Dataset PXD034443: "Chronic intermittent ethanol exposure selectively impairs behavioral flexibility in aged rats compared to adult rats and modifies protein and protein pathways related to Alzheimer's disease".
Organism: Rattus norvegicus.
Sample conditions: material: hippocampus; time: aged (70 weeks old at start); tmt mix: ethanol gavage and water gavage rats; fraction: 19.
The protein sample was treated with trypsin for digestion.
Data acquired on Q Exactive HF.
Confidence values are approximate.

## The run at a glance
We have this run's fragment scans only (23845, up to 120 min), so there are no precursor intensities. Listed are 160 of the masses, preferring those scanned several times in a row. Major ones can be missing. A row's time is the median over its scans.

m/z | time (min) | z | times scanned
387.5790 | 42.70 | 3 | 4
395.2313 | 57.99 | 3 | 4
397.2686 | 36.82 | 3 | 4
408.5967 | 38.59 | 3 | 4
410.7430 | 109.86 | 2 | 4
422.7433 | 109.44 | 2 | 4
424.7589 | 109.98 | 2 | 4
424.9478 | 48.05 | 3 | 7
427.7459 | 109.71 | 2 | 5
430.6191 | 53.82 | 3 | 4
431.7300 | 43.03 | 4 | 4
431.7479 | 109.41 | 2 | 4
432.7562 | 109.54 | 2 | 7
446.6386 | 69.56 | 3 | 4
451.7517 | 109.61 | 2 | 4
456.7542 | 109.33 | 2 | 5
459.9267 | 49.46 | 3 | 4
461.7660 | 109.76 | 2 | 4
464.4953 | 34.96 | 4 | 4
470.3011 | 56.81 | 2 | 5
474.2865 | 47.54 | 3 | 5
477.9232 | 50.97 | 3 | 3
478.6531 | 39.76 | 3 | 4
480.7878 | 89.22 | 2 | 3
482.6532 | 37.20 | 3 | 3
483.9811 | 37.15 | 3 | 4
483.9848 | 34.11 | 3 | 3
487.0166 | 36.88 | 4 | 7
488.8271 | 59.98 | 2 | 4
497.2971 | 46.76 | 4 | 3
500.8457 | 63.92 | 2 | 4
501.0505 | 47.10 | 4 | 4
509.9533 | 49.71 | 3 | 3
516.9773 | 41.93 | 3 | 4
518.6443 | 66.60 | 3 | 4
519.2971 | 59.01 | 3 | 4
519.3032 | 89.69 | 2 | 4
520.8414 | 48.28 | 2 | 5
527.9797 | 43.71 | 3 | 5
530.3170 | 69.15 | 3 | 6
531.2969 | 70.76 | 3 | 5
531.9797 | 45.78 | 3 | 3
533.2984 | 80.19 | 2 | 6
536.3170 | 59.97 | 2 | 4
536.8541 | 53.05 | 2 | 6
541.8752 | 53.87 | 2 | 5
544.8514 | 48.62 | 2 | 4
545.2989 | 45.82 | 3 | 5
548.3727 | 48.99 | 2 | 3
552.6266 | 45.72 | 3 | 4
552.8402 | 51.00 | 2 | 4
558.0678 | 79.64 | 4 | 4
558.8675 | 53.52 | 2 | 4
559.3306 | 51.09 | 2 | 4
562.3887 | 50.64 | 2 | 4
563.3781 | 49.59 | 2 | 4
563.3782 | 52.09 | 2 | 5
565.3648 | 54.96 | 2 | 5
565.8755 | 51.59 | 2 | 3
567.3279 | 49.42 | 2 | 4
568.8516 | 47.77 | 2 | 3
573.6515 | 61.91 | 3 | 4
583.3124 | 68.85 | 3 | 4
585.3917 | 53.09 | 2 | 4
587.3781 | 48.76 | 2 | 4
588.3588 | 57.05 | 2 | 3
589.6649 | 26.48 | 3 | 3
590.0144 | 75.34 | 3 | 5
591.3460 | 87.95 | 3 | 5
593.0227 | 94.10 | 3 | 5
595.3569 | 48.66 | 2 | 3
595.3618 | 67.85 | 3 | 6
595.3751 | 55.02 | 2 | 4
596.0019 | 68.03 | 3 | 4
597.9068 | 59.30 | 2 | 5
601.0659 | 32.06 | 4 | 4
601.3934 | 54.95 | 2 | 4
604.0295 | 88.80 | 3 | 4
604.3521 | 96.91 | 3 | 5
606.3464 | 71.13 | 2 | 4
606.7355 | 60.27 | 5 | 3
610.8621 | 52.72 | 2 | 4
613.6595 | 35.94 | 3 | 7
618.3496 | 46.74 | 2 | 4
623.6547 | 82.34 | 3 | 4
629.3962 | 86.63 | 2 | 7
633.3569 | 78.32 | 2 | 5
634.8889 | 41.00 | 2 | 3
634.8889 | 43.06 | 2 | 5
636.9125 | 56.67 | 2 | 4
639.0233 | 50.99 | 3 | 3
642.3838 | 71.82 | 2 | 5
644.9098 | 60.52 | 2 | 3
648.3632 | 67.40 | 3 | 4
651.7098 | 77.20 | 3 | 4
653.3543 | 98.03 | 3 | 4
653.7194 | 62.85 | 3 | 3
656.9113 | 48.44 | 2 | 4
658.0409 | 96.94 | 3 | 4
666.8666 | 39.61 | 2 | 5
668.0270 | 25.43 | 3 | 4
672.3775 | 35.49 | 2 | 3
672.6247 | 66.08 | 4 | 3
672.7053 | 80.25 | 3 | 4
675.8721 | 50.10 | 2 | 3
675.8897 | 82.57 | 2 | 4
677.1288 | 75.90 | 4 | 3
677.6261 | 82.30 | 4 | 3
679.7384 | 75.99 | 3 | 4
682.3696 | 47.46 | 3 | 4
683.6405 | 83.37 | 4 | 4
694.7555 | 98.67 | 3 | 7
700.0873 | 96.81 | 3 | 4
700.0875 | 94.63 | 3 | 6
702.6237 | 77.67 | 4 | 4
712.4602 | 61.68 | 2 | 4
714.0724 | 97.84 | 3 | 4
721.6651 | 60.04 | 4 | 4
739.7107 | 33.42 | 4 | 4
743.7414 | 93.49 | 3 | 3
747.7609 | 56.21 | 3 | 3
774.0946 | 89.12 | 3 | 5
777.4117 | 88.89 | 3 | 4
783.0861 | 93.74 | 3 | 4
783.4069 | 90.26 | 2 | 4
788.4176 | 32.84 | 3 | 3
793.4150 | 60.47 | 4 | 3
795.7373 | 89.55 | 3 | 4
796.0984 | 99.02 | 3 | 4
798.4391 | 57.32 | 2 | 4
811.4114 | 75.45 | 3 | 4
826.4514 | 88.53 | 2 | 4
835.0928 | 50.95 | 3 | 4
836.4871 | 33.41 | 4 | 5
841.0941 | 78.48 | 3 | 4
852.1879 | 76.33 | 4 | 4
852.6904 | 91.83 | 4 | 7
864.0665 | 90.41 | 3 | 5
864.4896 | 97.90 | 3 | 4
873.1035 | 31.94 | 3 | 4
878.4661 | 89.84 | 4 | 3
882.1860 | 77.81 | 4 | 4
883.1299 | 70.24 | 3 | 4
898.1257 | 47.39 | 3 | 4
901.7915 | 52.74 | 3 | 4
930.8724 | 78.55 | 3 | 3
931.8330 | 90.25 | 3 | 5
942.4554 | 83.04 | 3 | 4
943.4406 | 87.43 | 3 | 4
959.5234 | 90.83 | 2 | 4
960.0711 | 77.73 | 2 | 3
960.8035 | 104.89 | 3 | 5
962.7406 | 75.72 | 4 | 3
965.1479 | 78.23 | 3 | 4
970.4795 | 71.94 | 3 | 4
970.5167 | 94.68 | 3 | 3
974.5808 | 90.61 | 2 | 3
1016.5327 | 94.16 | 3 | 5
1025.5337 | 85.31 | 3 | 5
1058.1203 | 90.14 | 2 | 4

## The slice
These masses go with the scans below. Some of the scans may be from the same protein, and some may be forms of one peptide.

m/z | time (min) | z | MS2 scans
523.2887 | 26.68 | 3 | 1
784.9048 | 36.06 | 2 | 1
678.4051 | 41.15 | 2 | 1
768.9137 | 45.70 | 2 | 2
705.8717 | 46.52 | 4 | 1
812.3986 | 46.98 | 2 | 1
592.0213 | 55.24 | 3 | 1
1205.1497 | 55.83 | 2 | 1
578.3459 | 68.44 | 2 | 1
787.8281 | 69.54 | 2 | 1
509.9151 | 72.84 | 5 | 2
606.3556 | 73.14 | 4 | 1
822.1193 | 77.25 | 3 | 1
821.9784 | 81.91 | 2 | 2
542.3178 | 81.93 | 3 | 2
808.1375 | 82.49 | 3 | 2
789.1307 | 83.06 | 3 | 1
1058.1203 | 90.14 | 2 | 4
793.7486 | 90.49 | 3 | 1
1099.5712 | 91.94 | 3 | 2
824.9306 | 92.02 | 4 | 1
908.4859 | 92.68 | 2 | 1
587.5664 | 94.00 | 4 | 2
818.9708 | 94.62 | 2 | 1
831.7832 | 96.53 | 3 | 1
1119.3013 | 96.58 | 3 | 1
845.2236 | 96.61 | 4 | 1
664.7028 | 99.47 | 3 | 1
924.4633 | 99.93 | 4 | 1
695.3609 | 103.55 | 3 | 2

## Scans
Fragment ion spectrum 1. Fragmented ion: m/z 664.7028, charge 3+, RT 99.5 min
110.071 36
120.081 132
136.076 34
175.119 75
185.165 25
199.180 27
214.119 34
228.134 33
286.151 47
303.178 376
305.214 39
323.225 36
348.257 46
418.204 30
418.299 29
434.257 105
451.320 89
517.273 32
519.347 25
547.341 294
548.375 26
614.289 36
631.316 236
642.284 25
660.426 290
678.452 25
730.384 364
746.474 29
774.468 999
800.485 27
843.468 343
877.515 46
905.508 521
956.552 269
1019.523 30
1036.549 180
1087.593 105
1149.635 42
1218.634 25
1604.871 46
Proposed peptide: [+304.2071]-ELINMMLLVNVDQR
Chance of being right: 0.99
Fragment matches:
175.119: y1
214.119: int. VN
228.134: int. IN
286.151: y2-17
303.178: y2
305.214: whole tag
418.204: y3
434.257: b1
517.273: y4
519.347: a2
547.341: b2
614.289: y5-17
631.316: y5
660.426: b3
730.384: y6
746.474: a4
774.468: b4
843.468: y7
877.515: a5
905.508: b5
956.552: y8
1019.523: b6-17
1036.549: b6
1087.593: y9
1149.635: b7
1218.634: y10

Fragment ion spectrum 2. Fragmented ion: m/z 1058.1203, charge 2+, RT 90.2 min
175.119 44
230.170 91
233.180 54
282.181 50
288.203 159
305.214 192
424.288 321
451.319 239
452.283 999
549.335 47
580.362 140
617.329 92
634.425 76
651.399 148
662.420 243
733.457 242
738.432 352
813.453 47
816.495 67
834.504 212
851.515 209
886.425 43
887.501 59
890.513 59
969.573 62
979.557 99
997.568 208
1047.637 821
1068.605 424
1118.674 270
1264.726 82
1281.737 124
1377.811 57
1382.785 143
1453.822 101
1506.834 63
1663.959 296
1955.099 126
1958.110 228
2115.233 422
Proposed peptide: [+304.2071]-FPLATYAPVISAEK[+304.2071]
Chance of being right: 0.99
Fragment matches:
282.181: int. PLA
305.214: whole tag
424.288: a1
451.319: y1
452.283: b1
549.335: b2
580.362: y2
617.329: int. PLATYA
634.425: a3
651.399: y3
662.420: b3
733.457: b4
738.432: y4
816.495: b5-18
834.504: b5
851.515: y5
969.573: a6
979.557: b6-18
997.568: b6
1047.637: y7
1068.605: b7
1118.674: y8
1264.726: b9
1281.737: y9
1377.811: b10
1382.785: y10
1453.822: y11
1663.959: y13
2115.233: precursor

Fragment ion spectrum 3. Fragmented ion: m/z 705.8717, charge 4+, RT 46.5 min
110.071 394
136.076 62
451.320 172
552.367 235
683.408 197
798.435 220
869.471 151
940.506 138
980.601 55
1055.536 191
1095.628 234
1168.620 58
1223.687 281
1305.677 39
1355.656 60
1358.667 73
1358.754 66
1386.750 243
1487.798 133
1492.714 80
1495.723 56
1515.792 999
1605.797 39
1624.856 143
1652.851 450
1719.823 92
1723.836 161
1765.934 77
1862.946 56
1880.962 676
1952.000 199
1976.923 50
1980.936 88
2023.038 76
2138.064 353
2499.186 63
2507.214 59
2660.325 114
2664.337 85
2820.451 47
Proposed peptide: [+304.2071]-NK[+304.2071]EDQYEHLDAADMTK[+304.2071]
Chance of being right: 0.99
Fragment matches:
110.071: Imm-H
136.076: Imm-Y
451.320: y1
552.367: y2
683.408: y3
798.435: y4
869.471: y5
940.506: y6
980.601: b3
1055.536: y7
1095.628: b4
1168.620: y8
1223.687: b5
1305.677: y9
1358.754: a6
1386.750: b6
1487.798: a7
1515.792: b7
1624.856: a8
1652.851: b8
1765.934: b9
1862.946: b10-18
1880.962: b10
1952.000: b11
2023.038: b12
2138.064: b13
2820.451: precursor

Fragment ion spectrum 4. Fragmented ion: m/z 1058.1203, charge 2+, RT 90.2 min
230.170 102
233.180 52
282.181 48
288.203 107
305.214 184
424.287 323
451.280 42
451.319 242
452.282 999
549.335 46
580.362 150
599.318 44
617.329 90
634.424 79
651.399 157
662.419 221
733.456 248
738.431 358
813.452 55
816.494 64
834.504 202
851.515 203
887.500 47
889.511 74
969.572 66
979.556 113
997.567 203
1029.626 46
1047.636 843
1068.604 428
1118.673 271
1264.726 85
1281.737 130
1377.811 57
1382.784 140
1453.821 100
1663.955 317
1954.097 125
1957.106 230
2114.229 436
The same precursor as scan 2 and at about the same time. The peaks in common include that scan's y4, y5, y7, y8, y9, y10, y11 and y13.
Proposed peptide: [+304.2071]-FPLATYAPVISAEK[+304.2071]
Chance of being right: 0.99
Fragment matches:
282.181: int. PLA
305.214: whole tag
424.287: a1
451.319: y1
452.282: b1
549.335: b2
580.362: y2
617.329: int. PLATYA
634.424: a3
651.399: y3
662.419: b3
733.456: b4
738.431: y4
816.494: b5-18
834.504: b5
851.515: y5
969.572: a6
979.556: b6-18
997.567: b6
1029.626: y7-18
1047.636: y7
1068.604: b7
1118.673: y8
1264.726: b9
1281.737: y9
1377.811: b10
1382.784: y10
1453.821: y11
1663.955: y13

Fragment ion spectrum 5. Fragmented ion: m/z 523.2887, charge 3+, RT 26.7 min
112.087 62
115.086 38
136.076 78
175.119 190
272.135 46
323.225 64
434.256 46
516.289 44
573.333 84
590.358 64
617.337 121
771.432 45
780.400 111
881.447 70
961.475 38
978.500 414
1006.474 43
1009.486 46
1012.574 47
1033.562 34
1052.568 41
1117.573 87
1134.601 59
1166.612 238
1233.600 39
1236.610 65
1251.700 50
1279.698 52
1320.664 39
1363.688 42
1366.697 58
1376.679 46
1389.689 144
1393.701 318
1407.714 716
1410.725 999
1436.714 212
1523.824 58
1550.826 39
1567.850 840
Proposed peptide: [+304.2071]-ERPTYTNLNR
Chance of being right: 0.99
Fragment matches:
112.087: Imm-R-17
136.076: Imm-Y
175.119: y1
272.135: y2-17
434.256: b1
516.289: y4
573.333: b2-17
590.358: b2
617.337: y5
771.432: b4-17
780.400: y6
881.447: y7
961.475: y8-17
978.500: y8
1052.568: b6
1117.573: y9-17
1134.601: y9
1166.612: b7
1251.700: a8
1279.698: b8
1567.850: precursor

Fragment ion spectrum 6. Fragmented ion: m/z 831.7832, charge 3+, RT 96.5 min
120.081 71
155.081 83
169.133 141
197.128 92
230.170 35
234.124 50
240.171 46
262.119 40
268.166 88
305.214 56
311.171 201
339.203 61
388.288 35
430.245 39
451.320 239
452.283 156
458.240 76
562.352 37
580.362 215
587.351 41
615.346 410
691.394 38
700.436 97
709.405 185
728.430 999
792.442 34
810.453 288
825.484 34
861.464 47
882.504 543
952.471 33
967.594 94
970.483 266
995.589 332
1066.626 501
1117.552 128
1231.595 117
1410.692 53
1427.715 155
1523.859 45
Proposed peptide: [+304.2071]-FYLPGLAPVNFC[+57.0215]TEEK[+304.2071]
Chance of being right: 0.99
Fragment matches:
120.081: Imm-F
155.081: int. PG
169.133: int. PV-28
197.128: int. PV
234.124: int. NF-28
262.119: int. NF
268.166: int. LPG
305.214: whole tag
311.171: int. PVN
339.203: int. PGLA
451.320: y1
452.283: b1
458.240: int. PVNF
562.352: y2-18
580.362: y2
587.351: a2
615.346: b2
691.394: y3-18
700.436: a3
709.405: y3
728.430: b3
792.442: y4-18
810.453: y4
825.484: b4
882.504: b5
952.471: y5-18
967.594: a6
970.483: y5
995.589: b6
1066.626: b7
1117.552: y6
1231.595: y7
1410.692: y9-17
1427.715: y9
1523.859: b11

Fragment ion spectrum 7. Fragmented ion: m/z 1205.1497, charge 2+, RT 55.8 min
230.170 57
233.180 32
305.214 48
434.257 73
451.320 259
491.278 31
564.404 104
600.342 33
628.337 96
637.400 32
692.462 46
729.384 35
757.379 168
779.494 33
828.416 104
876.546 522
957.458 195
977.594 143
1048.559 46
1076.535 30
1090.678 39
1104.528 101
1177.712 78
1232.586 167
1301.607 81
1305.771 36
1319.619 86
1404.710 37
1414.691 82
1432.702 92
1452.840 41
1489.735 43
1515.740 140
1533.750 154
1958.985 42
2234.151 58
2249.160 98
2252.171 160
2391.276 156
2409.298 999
Proposed peptide: [+304.2071]-EGHEAEFQSLTPSQIK[+304.2071]
Chance of being right: 0.99
Fragment matches:
305.214: whole tag
434.257: b1
451.320: y1
491.278: b2
564.404: y2
600.342: a3
628.337: b3
692.462: y3
729.384: a4
757.379: b4
779.494: y4
828.416: b5
876.546: y5
957.458: b6
977.594: y6
1076.535: a7
1090.678: y7
1104.528: b7
1177.712: y8
1232.586: b8
1301.607: b9-18
1305.771: y9
1319.619: b9
1404.710: a10
1414.691: b10-18
1432.702: b10
1452.840: y10
1515.740: b11-18
1533.750: b11
1958.985: b15
2409.298: precursor

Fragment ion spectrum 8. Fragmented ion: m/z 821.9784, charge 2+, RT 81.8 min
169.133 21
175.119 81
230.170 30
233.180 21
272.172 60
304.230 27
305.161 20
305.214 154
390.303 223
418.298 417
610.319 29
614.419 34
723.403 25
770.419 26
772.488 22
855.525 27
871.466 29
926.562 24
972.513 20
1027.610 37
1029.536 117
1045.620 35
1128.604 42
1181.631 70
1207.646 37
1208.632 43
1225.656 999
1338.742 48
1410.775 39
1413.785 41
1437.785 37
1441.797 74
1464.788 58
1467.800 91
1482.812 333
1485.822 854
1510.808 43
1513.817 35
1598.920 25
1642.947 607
Proposed peptide: [+304.2071]-LPVGTTATLYFR
Chance of being right: 0.99
Fragment matches:
175.119: y1
305.161: y2-17
305.214: whole tag
390.303: a1
418.298: b1
614.419: b3
770.419: y6
772.488: b5
855.525: b6-18
871.466: y7
926.562: b7-18
972.513: y8
1027.610: b8-18
1029.536: y9
1045.620: b8
1128.604: y10
1207.646: y11-18
1208.632: y11-17
1225.656: y11
1642.947: precursor

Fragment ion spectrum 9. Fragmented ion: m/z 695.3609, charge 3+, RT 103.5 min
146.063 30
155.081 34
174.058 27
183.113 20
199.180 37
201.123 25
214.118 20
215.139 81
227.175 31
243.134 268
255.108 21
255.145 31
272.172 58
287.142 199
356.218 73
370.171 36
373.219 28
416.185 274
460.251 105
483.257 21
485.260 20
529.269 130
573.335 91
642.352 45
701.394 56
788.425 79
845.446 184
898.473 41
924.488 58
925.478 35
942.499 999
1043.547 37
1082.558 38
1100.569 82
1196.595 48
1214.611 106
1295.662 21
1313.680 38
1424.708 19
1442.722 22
Proposed peptide: [+42.0106]-MLELIEVNGTPGSQLSTPR
Chance of being right: 0.99
Fragment matches:
146.063: a1
155.081: int. PG
174.058: b1
183.113: int. LS-18
199.180: int. LI-28
201.123: int. LS
214.118: int. VN
215.139: int. LE-28
227.175: int. LI
243.134: int. LE
255.145: y2-17
272.172: y2
287.142: b2
356.218: int. LEL
370.171: int. NGTP
373.219: y3
416.185: b3
460.251: y4
483.257: int. PGSQL
485.260: int. ELIE
529.269: b4
573.335: y5
642.352: b5
701.394: y6
788.425: y7
845.446: y8
924.488: y9-18
925.478: y9-17
942.499: y9
1043.547: y10
1082.558: y11-18
1100.569: y11
1196.595: y12-18
1214.611: y12
1295.662: y13-18
1313.680: y13
1424.708: y14-18
1442.722: y14

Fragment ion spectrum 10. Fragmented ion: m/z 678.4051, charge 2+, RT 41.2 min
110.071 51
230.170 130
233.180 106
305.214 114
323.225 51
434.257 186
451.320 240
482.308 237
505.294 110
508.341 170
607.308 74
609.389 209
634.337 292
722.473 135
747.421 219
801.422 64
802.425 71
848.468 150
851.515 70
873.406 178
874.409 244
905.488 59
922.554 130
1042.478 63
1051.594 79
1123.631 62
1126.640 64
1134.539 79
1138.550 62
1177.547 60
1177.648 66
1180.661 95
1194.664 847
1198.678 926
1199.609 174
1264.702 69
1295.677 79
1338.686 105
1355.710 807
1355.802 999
Proposed peptide: [+304.2071]-EAELTGK[+304.2071]
Chance of being right: 0.99
Fragment matches:
305.214: whole tag
434.257: b1
451.320: y1
505.294: b2
508.341: y2
609.389: y3
634.337: b3
722.473: y4
747.421: b4
848.468: b5
851.515: y5
905.488: b6
922.554: y6
1355.802: precursor

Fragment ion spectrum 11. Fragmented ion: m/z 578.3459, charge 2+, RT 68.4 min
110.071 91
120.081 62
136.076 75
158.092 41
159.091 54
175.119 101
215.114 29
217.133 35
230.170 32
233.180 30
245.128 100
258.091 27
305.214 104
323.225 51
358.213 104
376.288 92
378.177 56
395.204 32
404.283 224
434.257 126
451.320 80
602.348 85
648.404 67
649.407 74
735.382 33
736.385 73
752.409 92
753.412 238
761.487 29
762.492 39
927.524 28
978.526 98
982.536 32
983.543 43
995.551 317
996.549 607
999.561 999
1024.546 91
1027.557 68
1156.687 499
Proposed peptide: [+304.2071]-VPFIYGR
Chance of being right: 0.95
Fragment matches:
120.081: Imm-F
136.076: Imm-Y
158.092: y1-17
175.119: y1
215.114: y2-17
305.214: whole tag
376.288: a1
378.177: y3-17
395.204: y3
404.283: b1
648.404: b3
735.382: y6-17
752.409: y6
761.487: b4

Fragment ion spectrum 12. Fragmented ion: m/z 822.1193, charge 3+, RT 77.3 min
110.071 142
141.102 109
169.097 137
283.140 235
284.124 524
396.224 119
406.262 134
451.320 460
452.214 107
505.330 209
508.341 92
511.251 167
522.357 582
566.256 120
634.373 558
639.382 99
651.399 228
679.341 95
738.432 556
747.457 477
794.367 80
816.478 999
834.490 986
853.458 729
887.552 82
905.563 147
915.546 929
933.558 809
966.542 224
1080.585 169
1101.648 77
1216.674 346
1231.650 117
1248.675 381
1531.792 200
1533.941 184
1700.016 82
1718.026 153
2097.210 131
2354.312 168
Proposed peptide: [+304.2071]-TVELSVPADPANLDSEAK[+304.2071]
Chance of being right: 0.99
Fragment matches:
141.102: int. PA-28
169.097: int. PA
283.140: int. PAN
284.124: int. PAD
396.224: int. PANL
406.262: b1
451.320: y1
452.214: int. PADPA
505.330: b2
511.251: int. PANLD
522.357: y2
566.256: int. PADPAN
634.373: b3
651.399: y3
738.432: y4
747.457: b4
816.478: b5-18
834.490: b5
853.458: y5
905.563: a6
915.546: b6-18
933.558: b6
966.542: y6
1080.585: y7
1101.648: b8
1216.674: b9
1231.650: y9-17
1248.675: y9
1531.792: y12

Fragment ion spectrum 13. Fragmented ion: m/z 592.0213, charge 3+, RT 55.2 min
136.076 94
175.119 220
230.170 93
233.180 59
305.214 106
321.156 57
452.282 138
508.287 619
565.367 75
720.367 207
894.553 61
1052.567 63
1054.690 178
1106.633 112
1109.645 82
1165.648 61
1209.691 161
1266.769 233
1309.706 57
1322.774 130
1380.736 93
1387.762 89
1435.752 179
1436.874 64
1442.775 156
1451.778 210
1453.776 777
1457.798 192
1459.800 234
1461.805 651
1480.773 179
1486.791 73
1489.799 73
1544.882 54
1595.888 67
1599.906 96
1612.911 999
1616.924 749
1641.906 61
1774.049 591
Proposed peptide: [+304.2071]-FIGK[+304.2071]PDVAYR
Chance of being right: 0.99
Fragment matches:
136.076: Imm-Y
175.119: y1
305.214: whole tag
321.156: y2-17
452.282: b1
508.287: y4
565.367: b2
720.367: y6
1054.690: b4
1209.691: y8
1266.769: b6
1322.774: y9
1436.874: b8
1774.049: precursor

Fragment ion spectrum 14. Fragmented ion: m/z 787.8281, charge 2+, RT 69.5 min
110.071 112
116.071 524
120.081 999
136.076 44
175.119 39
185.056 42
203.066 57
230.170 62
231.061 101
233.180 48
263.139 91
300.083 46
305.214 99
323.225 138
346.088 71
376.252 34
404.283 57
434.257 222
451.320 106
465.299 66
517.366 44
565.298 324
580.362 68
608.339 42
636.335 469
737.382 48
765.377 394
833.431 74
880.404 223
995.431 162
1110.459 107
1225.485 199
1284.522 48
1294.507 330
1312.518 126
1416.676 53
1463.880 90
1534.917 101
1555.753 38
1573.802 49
Proposed peptide: [+304.2071]-EMAEDDDDSFP
Chance of being right: 0.99
Fragment matches:
116.071: y1
120.081: Imm-F
185.056: int. DS-18
203.066: int. DS
231.061: int. DD
263.139: y2
305.214: whole tag
346.088: int. DDD
434.257: b1
565.298: b2
608.339: a3
636.335: b3
737.382: a4
765.377: b4
880.404: b5
995.431: b6
1110.459: b7
1225.485: b8
1284.522: a9
1294.507: b9-18
1312.518: b9

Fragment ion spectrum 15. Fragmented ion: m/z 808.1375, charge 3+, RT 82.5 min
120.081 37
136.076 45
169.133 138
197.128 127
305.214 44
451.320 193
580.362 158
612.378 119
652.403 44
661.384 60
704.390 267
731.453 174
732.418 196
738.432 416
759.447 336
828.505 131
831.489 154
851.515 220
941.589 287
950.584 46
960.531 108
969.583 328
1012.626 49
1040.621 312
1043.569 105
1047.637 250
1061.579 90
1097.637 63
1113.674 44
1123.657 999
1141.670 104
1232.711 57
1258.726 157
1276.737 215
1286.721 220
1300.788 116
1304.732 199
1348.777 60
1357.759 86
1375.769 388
Relative to scan 2, the neutral mass is about 307.16 Da heavier. Recurring here: that scan's y1, y2, y4, y5 and y7. Moved by the same mass: that scan's b1 to 759.447 (b3 here), b3 to 969.583 (b5 here), b4 to 1040.621 (b6 here), b5 to 1141.670 (b7 here), b6 to 1304.732 (b8 here).
Proposed peptide: [+304.2071]-IH[+57.0215]FPLATYAPVISAEK[+304.2071]
Chance of being right: 0.75
Fragment matches:
120.081: Imm-F
136.076: Imm-Y
169.133: int. PV-28
197.128: int. PV
305.214: whole tag
451.320: y1
580.362: y2
612.378: b2
731.453: a3
738.432: y4
759.447: b3
851.515: y5
941.589: a5
950.584: y6
969.583: b5
1012.626: a6
1040.621: b6
1047.637: y7
1113.674: a7
1123.657: b7-18
1141.670: b7
1276.737: a8
1286.721: b8-18
1304.732: b8
1357.759: b9-18
1375.769: b9

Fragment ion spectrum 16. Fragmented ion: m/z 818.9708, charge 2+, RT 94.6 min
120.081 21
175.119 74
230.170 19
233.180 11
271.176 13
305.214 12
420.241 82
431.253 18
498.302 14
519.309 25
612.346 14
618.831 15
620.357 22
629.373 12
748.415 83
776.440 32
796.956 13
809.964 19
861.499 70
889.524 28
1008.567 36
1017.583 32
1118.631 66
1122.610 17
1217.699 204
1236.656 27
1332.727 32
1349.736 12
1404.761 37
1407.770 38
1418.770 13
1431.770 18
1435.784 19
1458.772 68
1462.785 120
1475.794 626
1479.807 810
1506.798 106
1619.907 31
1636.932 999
Proposed peptide: [+304.2071]-DVTQIFNNILR
Chance of being right: 0.99
Fragment matches:
120.081: Imm-F
175.119: y1
271.176: y2-17
305.214: whole tag
420.241: b1
498.302: y4-17
519.309: b2
612.346: y5-17
620.357: b3
629.373: y5
748.415: b4
776.440: y6
809.964: precursor-18^2
861.499: b5
889.524: y7
1008.567: b6
1017.583: y8
1118.631: y9
1122.610: b7
1217.699: y10
1236.656: b8
1349.736: b9
1636.932: precursor

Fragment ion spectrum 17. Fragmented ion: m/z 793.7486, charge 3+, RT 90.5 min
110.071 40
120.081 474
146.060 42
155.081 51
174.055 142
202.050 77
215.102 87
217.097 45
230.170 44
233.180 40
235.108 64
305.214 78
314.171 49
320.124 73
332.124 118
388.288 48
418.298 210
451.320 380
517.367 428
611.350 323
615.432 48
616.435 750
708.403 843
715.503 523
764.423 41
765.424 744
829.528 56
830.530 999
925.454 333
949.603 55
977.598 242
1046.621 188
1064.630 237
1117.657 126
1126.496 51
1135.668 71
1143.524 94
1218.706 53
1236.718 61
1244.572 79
Proposed peptide: [+304.2071]-LVVVDFSATW[+31.9898]C[+57.0215]GPC[+57.0215]K[+304.2071]
Chance of being right: 0.90
Fragment matches:
120.081: Imm-F
155.081: int. GP
215.102: int. VD
217.097: int. FS-18
235.108: int. FS
305.214: whole tag
314.171: int. VVD
320.124: int. TW[+31.9898]
418.298: b1
451.320: y1
517.367: b2
611.350: y2
616.435: b3
708.403: y3
715.503: b4
765.424: y4
830.530: b5
925.454: y5
949.603: a6
977.598: b6
1046.621: b7-18
1064.630: b7
1117.657: b8-18
1126.496: y6-17
1135.668: b8
1143.524: y6
1218.706: b9-18
1236.718: b9
1244.572: y7

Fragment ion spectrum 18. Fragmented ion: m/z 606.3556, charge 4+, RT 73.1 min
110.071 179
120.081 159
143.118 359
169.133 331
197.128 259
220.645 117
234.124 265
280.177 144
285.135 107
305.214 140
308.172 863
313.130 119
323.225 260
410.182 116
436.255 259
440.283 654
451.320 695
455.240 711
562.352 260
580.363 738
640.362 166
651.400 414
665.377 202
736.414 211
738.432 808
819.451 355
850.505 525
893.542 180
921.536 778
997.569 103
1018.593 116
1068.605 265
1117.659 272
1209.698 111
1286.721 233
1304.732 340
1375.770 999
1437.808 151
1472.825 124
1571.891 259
Relative to scan 2, this peptide measures about 307.17 Da heavier. Recurring here: scan 2's y1, y2, y3 and y4. Shifted by that mass: scan 2's b6 to 1304.732 (b8 here), b7 to 1375.770 (b9 here), b9 to 1571.891 (b11 here).
Proposed peptide: [+304.2071]-IH[+57.0215]FPLATYAPVISAEK[+304.2071]
Chance of being right: 0.65
Fragment matches:
110.071: Imm-H
120.081: Imm-F
305.214: whole tag
451.320: y1
562.352: y2-18
580.363: y2
651.400: y3
738.432: y4
1286.721: b8-18
1304.732: b8
1375.770: b9
1472.825: b10
1571.891: b11

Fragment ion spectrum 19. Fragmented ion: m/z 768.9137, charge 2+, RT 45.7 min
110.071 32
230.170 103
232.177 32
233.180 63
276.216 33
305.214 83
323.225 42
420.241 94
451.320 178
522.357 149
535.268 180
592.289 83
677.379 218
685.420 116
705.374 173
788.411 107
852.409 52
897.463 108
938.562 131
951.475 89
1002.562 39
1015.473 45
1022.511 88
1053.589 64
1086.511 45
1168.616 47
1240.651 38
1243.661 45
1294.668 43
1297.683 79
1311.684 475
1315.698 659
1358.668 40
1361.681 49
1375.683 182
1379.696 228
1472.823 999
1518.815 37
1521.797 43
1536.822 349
Proposed peptide: [+304.2071]-DDGIM[+15.9949]YAK[+304.2071]
Chance of being right: 0.99
Fragment matches:
305.214: whole tag
420.241: b1
451.320: y1
522.357: y2
535.268: b2
592.289: b3
677.379: a4
685.420: y3
705.374: b4
788.411: b5-64
852.409: b5
938.562: y6-64
951.475: b6-64
1002.562: y6
1015.473: b6
1022.511: b7-64
1053.589: y7-64
1086.511: b7
1536.822: precursor

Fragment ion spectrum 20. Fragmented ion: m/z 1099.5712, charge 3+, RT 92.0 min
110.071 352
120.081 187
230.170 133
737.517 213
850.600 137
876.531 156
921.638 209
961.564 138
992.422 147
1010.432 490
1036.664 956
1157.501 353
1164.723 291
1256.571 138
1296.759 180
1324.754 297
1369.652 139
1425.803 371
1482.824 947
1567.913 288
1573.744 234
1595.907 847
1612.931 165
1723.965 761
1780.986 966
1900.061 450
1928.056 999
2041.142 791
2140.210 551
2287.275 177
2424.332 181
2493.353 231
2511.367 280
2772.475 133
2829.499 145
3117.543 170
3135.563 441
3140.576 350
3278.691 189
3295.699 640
Proposed peptide: [+304.2071]-K[+304.2071]LADQC[+57.0215]TGLQGFLVFHSFGGGTGSGF
Chance of being right: 0.99
Fragment matches:
110.071: Imm-H
120.081: Imm-F
737.517: b1
850.600: b2
921.638: b3
992.422: y11-18
1010.432: y11
1036.664: b4
1157.501: y12
1164.723: b5
1256.571: y13
1296.759: a6
1324.754: b6
1369.652: y14
1425.803: b7
1482.824: b8
1567.913: a9
1573.744: y16
1595.907: b9
1723.965: b10
1780.986: b11
1900.061: a12
1928.056: b12
2041.142: b13
2140.210: b14
2287.275: b15
2424.332: b16
2493.353: b17-18
2511.367: b17
2772.475: b20
2829.499: b21

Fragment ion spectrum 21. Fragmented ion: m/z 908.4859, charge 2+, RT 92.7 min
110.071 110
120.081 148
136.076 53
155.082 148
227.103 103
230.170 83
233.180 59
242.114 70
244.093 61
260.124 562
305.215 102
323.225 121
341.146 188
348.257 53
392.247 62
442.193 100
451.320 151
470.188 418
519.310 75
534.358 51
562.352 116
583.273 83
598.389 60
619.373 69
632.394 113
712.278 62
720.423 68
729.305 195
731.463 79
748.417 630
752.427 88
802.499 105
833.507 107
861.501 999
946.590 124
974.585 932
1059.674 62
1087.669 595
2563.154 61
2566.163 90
Proposed peptide: [+304.2071]-SGLGELILPENEPGS
Chance of being right: 0.99
Fragment matches:
155.082: int. PG
227.103: int. PE
242.114: y3-18
244.093: int. EN
260.124: y3
305.215: whole tag
341.146: int. PEN
392.247: b1
470.188: int. PENE
534.358: a3
562.352: b3
619.373: b4
712.278: y7-17
720.423: a5
729.305: y7
748.417: b5
833.507: a6
861.501: b6
946.590: a7
974.585: b7
1059.674: a8
1087.669: b8

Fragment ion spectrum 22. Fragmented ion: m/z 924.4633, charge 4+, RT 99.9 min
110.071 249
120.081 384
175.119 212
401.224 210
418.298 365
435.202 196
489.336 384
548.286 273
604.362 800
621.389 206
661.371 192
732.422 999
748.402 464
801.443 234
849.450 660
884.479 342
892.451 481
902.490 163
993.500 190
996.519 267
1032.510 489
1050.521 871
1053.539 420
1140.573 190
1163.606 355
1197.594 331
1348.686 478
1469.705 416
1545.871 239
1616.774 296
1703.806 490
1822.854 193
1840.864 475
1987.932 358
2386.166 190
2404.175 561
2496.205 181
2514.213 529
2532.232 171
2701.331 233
Proposed peptide: [+304.2071]-LADQC[+57.0215]TGLQGFLVFHSFGGGTGSGFTSLLMER
Chance of being right: 0.99
Fragment matches:
110.071: Imm-H
120.081: Imm-F
175.119: y1
418.298: b1
435.202: y3
489.336: b2
548.286: y4
604.362: b3
661.371: y5
732.422: b4
748.402: y6
849.450: y7
892.451: b5
993.500: b6
996.519: y8
1032.510: b7-18
1050.521: b7
1053.539: y9
1140.573: y10
1163.606: b8
1197.594: y11
1348.686: b10
1469.705: y15
1616.774: y16
1703.806: y17
1822.854: y18-18
1840.864: y18
1987.932: y19
2386.166: y23-18
2404.175: y23
2514.213: y24-18
2532.232: y24

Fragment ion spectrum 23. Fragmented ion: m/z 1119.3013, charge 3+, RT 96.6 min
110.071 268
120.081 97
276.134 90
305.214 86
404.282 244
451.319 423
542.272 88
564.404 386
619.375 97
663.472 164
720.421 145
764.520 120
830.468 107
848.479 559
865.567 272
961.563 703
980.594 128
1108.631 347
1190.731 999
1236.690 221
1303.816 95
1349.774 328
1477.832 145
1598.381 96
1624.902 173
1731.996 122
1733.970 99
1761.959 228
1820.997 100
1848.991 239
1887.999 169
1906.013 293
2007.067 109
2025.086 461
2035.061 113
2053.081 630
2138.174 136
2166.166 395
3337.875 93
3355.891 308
Proposed peptide: [+304.2071]-VTNTQIFQLQFHSGFIPLDTTVLK[+304.2071]
Chance of being right: 0.99
Fragment matches:
110.071: Imm-H
120.081: Imm-F
276.134: int. FQ
305.214: whole tag
404.282: b1
451.319: y1
564.404: y2
619.375: b3
663.472: y3
720.421: b4
764.520: y4
830.468: b5-18
848.479: b5
865.567: y5
961.563: b6
980.594: y6
1108.631: b7
1190.731: y8
1236.690: b8
1303.816: y9
1349.774: b9
1477.832: b10
1624.902: b11
1731.996: y13
1733.970: a12
1761.959: b12
1820.997: a13
1848.991: b13
1887.999: b14-18
1906.013: b14
2025.086: a15
2035.061: b15-18
2053.081: b15
2138.174: a16
2166.166: b16
3355.891: precursor

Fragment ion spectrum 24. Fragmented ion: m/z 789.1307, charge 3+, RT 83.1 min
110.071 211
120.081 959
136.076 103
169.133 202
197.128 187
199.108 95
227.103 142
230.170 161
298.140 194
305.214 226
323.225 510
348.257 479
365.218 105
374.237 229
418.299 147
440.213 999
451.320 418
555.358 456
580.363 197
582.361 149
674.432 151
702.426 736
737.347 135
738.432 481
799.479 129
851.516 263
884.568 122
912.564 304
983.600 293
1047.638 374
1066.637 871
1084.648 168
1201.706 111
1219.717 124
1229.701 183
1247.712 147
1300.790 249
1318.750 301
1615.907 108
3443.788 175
Against scan 2, this peptide measures about 250.14 Da heavier. Recurring here: scan 2's y1, y2, y4, y5 and y7. Shifted by that mass: that scan's b1 to 702.426 (b3 here), b2 to 799.479 (b4 here), b3 to 912.564 (b5 here), b4 to 983.600 (b6 here), b5 to 1084.648 (b7 here).
Proposed peptide: [+304.2071]-IHFPLATYAPVISAEK[+304.2071]
Chance of being right: 0.99
Fragment matches:
110.071: Imm-H
120.081: Imm-F
136.076: Imm-Y
169.133: int. PV-28
197.128: int. PV
305.214: whole tag
418.299: b1
451.320: y1
555.358: b2
580.363: y2
674.432: a3
702.426: b3
738.432: y4
799.479: b4
851.516: y5
884.568: a5
912.564: b5
983.600: b6
1047.638: y7
1066.637: b7-18
1084.648: b7
1219.717: a8
1229.701: b8-18
1247.712: b8
1318.750: b9

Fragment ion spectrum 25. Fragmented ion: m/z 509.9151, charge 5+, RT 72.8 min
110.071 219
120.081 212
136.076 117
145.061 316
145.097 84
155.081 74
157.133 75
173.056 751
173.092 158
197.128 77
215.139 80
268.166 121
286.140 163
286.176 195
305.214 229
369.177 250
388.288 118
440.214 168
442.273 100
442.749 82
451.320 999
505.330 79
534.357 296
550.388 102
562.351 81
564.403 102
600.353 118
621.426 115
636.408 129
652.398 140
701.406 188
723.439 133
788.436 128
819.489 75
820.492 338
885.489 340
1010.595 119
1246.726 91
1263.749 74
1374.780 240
Proposed peptide: [+304.2071]-HIAAALEVHQVLLPGLQK[+304.2071]
Chance of being right: 0.80
Fragment matches:
110.071: Imm-H
268.166: int. LPG
305.214: whole tag
442.273: b1
451.320: y1
562.351: y2-17
1010.595: b7
1246.726: b9
1374.780: b10

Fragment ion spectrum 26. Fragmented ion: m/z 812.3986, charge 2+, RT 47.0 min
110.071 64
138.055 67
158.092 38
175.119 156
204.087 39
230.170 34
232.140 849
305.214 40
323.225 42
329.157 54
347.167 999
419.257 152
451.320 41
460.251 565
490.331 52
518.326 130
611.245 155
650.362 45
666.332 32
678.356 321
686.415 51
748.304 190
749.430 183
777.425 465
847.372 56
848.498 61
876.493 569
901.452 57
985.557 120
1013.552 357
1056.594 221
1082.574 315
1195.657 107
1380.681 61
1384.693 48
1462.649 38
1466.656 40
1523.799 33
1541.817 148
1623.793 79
Proposed peptide: [+304.2071]-NVC[+57.0215]VVHC[+47.9847]LDGR
Chance of being right: 0.90
Fragment matches:
110.071: Imm-H
158.092: y1-17
175.119: y1
232.140: y2
305.214: whole tag
329.157: y3-18
347.167: y3
419.257: b1
460.251: y4
490.331: a2
518.326: b2
611.245: y5
650.362: a3
678.356: b3
748.304: y6
749.430: a4
777.425: b4
847.372: y7
848.498: a5
876.493: b5
985.557: a6
1013.552: b6
1623.793: precursor

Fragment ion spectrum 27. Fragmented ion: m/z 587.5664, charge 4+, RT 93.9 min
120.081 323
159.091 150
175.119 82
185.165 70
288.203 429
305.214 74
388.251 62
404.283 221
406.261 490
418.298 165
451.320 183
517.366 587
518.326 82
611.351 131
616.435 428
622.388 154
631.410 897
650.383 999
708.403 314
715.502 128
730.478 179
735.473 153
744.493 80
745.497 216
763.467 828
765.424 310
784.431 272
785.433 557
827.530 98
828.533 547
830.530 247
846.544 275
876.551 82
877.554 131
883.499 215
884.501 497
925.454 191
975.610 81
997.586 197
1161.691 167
Compared with scan 17, the neutral mass is about 31.99 Da lighter. Shared peaks include that scan's b3, b4, b5, y1, y2, y3, y4 and y5.
Proposed peptide: [+304.2071]-LVVVDFSATWC[+57.0215]GPC[+57.0215]K[+304.2071]
Chance of being right: 0.99
Fragment matches:
120.081: Imm-F
159.091: Imm-W
305.214: whole tag
418.298: b1
451.320: y1
517.366: b2
611.351: y2
616.435: b3
708.403: y3
715.502: b4
765.424: y4
830.530: b5
925.454: y5

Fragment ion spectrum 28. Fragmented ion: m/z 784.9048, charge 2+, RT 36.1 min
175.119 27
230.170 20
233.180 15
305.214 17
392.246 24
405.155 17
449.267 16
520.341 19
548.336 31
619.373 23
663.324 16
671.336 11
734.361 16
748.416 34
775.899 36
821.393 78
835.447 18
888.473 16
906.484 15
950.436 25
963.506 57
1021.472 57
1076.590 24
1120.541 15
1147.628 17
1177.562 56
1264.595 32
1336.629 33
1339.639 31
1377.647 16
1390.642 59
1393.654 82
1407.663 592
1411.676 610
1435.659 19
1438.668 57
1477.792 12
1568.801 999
Proposed peptide: [+304.2071]-SGVAESAGLAC[+57.0215]SR
Chance of being right: 0.99
Fragment matches:
175.119: y1
305.214: whole tag
392.246: b1
405.155: y3-17
449.267: b2
520.341: a3
548.336: b3
619.373: b4
663.324: y6
734.361: y7
748.416: b5
775.899: precursor-18^2
821.393: y8
835.447: b6
888.473: b7-18
906.484: b7
950.436: y9
963.506: b8
1021.472: y10
1076.590: b9
1120.541: y11
1147.628: b10
1177.562: y12
1568.801: precursor

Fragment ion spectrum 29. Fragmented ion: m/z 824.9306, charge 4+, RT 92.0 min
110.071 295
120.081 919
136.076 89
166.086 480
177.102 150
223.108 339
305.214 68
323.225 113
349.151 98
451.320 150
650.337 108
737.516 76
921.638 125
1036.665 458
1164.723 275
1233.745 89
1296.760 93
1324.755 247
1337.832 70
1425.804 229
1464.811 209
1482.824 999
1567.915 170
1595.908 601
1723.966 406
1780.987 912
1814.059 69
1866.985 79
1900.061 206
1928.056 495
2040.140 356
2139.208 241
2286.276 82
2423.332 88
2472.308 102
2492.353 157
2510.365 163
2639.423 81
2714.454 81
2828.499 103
The same neutral mass as scan 20, at another charge and at about the same time. The peaks in common include that scan's b5, b6, b7, b8, b9, b10, b11 and b12.
Proposed peptide: [+304.2071]-K[+304.2071]LADQC[+57.0215]TGLQGFLVFHSFGGGTGSGF
Chance of being right: 0.99
Fragment matches:
110.071: Imm-H
120.081: Imm-F
166.086: y1
223.108: y2
305.214: whole tag
349.151: y4-18
737.516: b1
921.638: b3
1036.665: b4
1164.723: b5
1296.760: a6
1324.755: b6
1425.804: b7
1464.811: b8-18
1482.824: b8
1567.915: a9
1595.908: b9
1723.966: b10
1780.987: b11
1900.061: a12
1928.056: b12

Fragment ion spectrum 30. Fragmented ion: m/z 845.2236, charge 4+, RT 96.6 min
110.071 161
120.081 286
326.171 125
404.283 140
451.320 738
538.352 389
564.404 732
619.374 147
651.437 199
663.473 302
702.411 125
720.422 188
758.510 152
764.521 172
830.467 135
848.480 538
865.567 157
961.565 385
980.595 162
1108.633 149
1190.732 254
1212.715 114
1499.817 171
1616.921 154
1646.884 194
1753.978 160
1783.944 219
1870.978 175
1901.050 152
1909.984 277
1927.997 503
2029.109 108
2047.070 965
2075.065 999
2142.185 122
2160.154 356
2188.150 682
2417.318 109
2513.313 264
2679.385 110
Proposed peptide: no confident match

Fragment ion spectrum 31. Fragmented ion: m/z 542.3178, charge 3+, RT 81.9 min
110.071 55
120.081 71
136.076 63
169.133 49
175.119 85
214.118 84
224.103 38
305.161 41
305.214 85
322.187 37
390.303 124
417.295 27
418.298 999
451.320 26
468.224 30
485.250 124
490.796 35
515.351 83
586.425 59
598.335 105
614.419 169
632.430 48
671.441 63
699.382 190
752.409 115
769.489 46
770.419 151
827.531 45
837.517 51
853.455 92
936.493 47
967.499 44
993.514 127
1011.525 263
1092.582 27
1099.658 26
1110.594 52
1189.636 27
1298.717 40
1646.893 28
Compared with scan 8, the neutral mass is about 18.01 Da lighter. The peaks in common include that scan's b1, b3, y1 and y6. Moved by the same mass: scan 8's y7 to 853.455, y9 to 1011.525, y10 to 1110.594.
Proposed peptide: [+304.2071]-LPVGTT[-18.0106]ATLYFR
Chance of being right: 0.80
Lower-ranked matches: [+304.2071]-LPVGT[-18.0106]TATLYFR (0.10)
Fragment matches (best match):
120.081: Imm-F
136.076: Imm-Y
175.119: y1
305.161: y2-17
305.214: whole tag
322.187: y2
390.303: a1
418.298: b1
468.224: y3-17
485.250: y3
515.351: b2
586.425: a3
598.335: y4
614.419: b3
671.441: b4
699.382: y5
752.409: y6-18
770.419: y6
837.517: b6-18
853.455: y7
936.493: y8-18
993.514: y9-18
1011.525: y9
1092.582: y10-18
1110.594: y10
1189.636: y11-18

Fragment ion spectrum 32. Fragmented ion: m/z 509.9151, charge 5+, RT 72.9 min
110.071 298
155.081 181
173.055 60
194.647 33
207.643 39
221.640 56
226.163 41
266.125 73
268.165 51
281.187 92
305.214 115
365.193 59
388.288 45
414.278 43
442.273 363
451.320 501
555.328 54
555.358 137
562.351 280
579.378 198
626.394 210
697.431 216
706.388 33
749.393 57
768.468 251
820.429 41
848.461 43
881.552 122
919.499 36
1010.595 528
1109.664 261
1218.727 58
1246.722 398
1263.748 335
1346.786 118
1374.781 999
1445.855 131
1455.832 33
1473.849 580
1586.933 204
Proposed peptide: [+304.2071]-HIAAALEVHQVLLPGLQK[+304.2071]
Chance of being right: 0.99
Fragment matches:
110.071: Imm-H
155.081: int. PG
221.640: b1^2
226.163: y1^2
266.125: int. HQ
268.165: int. LPG
305.214: whole tag
365.193: int. VHQ
414.278: a1
442.273: b1
451.320: y1
555.358: b2
562.351: y2-17
579.378: y2
626.394: b3
697.431: b4
768.468: b5
881.552: b6
1010.595: b7
1109.664: b8
1218.727: a9
1246.722: b9
1346.786: a10
1374.781: b10
1445.855: a11
1455.832: b11-18
1473.849: b11
1586.933: b12

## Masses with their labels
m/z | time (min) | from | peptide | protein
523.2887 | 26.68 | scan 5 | [+304.2071]-ERPTYTNLNR | Tuba1a (or a close relative)
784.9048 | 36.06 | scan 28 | [+304.2071]-SGVAESAGLAC[+57.0215]SR | Dnajc6
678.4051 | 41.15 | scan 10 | [+304.2071]-EAELTGK[+304.2071] | Frmd4a
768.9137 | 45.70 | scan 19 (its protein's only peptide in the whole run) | [+304.2071]-DDGIM[+15.9949]YAK[+304.2071] | Nceh1 (rests on one peptide)
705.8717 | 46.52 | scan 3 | [+304.2071]-NK[+304.2071]EDQYEHLDAADMTK[+304.2071] | Hspa4
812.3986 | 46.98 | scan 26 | [+304.2071]-NVC[+57.0215]VVHC[+47.9847]LDGR | Dnajc6
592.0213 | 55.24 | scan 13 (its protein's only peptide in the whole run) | [+304.2071]-FIGK[+304.2071]PDVAYR | Snap47 (rests on one peptide)
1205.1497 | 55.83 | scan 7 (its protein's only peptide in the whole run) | [+304.2071]-EGHEAEFQSLTPSQIK[+304.2071] | C19h1orf198 (rests on one peptide)
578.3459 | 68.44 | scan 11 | [+304.2071]-VPFIYGR | Tecr
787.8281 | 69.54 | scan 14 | [+304.2071]-EMAEDDDDSFP | Psmd3
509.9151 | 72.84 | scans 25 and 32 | [+304.2071]-HIAAALEVHQVLLPGLQK[+304.2071] | Fh
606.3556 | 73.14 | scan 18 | [+304.2071]-IH[+57.0215]FPLATYAPVISAEK[+304.2071] (uncertain) | Tuba1a (or a close relative), if the peptide is right
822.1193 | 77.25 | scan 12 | [+304.2071]-TVELSVPADPANLDSEAK[+304.2071] | Acaca
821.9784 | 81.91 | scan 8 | [+304.2071]-LPVGTTATLYFR | Tecr
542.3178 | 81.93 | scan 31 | [+304.2071]-LPVGTT[-18.0106]ATLYFR (site uncertain) | Tecr
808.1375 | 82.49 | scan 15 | [+304.2071]-IH[+57.0215]FPLATYAPVISAEK[+304.2071] (uncertain) | Tuba1a (or a close relative), if the peptide is right
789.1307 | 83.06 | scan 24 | [+304.2071]-IHFPLATYAPVISAEK[+304.2071] | Tuba1a (or a close relative)
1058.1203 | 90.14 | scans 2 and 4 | [+304.2071]-FPLATYAPVISAEK[+304.2071] | Tuba1a (or a close relative)
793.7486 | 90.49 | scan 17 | [+304.2071]-LVVVDFSATW[+31.9898]C[+57.0215]GPC[+57.0215]K[+304.2071] | Txn
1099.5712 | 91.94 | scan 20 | [+304.2071]-K[+304.2071]LADQC[+57.0215]TGLQGFLVFHSFGGGTGSGF | Tuba1a (or a close relative)
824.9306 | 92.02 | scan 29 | [+304.2071]-K[+304.2071]LADQC[+57.0215]TGLQGFLVFHSFGGGTGSGF | Tuba1a (or a close relative)
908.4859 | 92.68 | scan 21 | [+304.2071]-SGLGELILPENEPGS | Fh
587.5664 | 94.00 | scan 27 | [+304.2071]-LVVVDFSATWC[+57.0215]GPC[+57.0215]K[+304.2071] | Txn
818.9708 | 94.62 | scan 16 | [+304.2071]-DVTQIFNNILR | a variant or close relative of Cab39
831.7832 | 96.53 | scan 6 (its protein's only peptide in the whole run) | [+304.2071]-FYLPGLAPVNFC[+57.0215]TEEK[+304.2071] | Tm9sf2 (rests on one peptide)
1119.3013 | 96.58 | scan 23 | [+304.2071]-VTNTQIFQLQFHSGFIPLDTTVLK[+304.2071] | Dnajc6
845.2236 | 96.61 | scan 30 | unknown | -
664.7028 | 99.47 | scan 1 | [+304.2071]-ELINMMLLVNVDQR | Dclk1
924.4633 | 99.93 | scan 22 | [+304.2071]-LADQC[+57.0215]TGLQGFLVFHSFGGGTGSGFTSLLMER | Tuba1a (or a close relative)
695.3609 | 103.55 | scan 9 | [+42.0106]-MLELIEVNGTPGSQLSTPR | Dclk1

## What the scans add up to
- Scans 1 and 9: 2 peptides of Serine/threonine-protein kinase DCLK1 (Dclk1, O08875). These scans cover residues 1-19 and 315-328 of its 433 residues.
- Scans 2, 4, 5, 20, 22, 24 and 29: 5 peptides of Tubulin alpha-1A chain (Tuba1a, P68370). These scans cover residues 124-156, 220-229 and 265-280 of its 451 residues. Each could also come from a close relative. Scans 15 and 18 may belong here too.
- Scans 8, 11 and 31: 2 peptides of Very-long-chain enoyl-CoA reductase (Tecr, Q64232). These scans cover residues 68-79 and 109-115 of its 308 residues.
- Scans 21 and 32: 2 peptides of Fumarate hydratase, mitochondrial (Fh, P14408). These scans cover residues 193-210 and 348-362 of its 507 residues. Scan 25 may belong here too.
- Scans 23, 26 and 28: 3 peptides of Auxilin (Dnajc6, A0A0G2JY26). These scans cover residues 6-18, 183-193 and 340-363 of its 938 residues.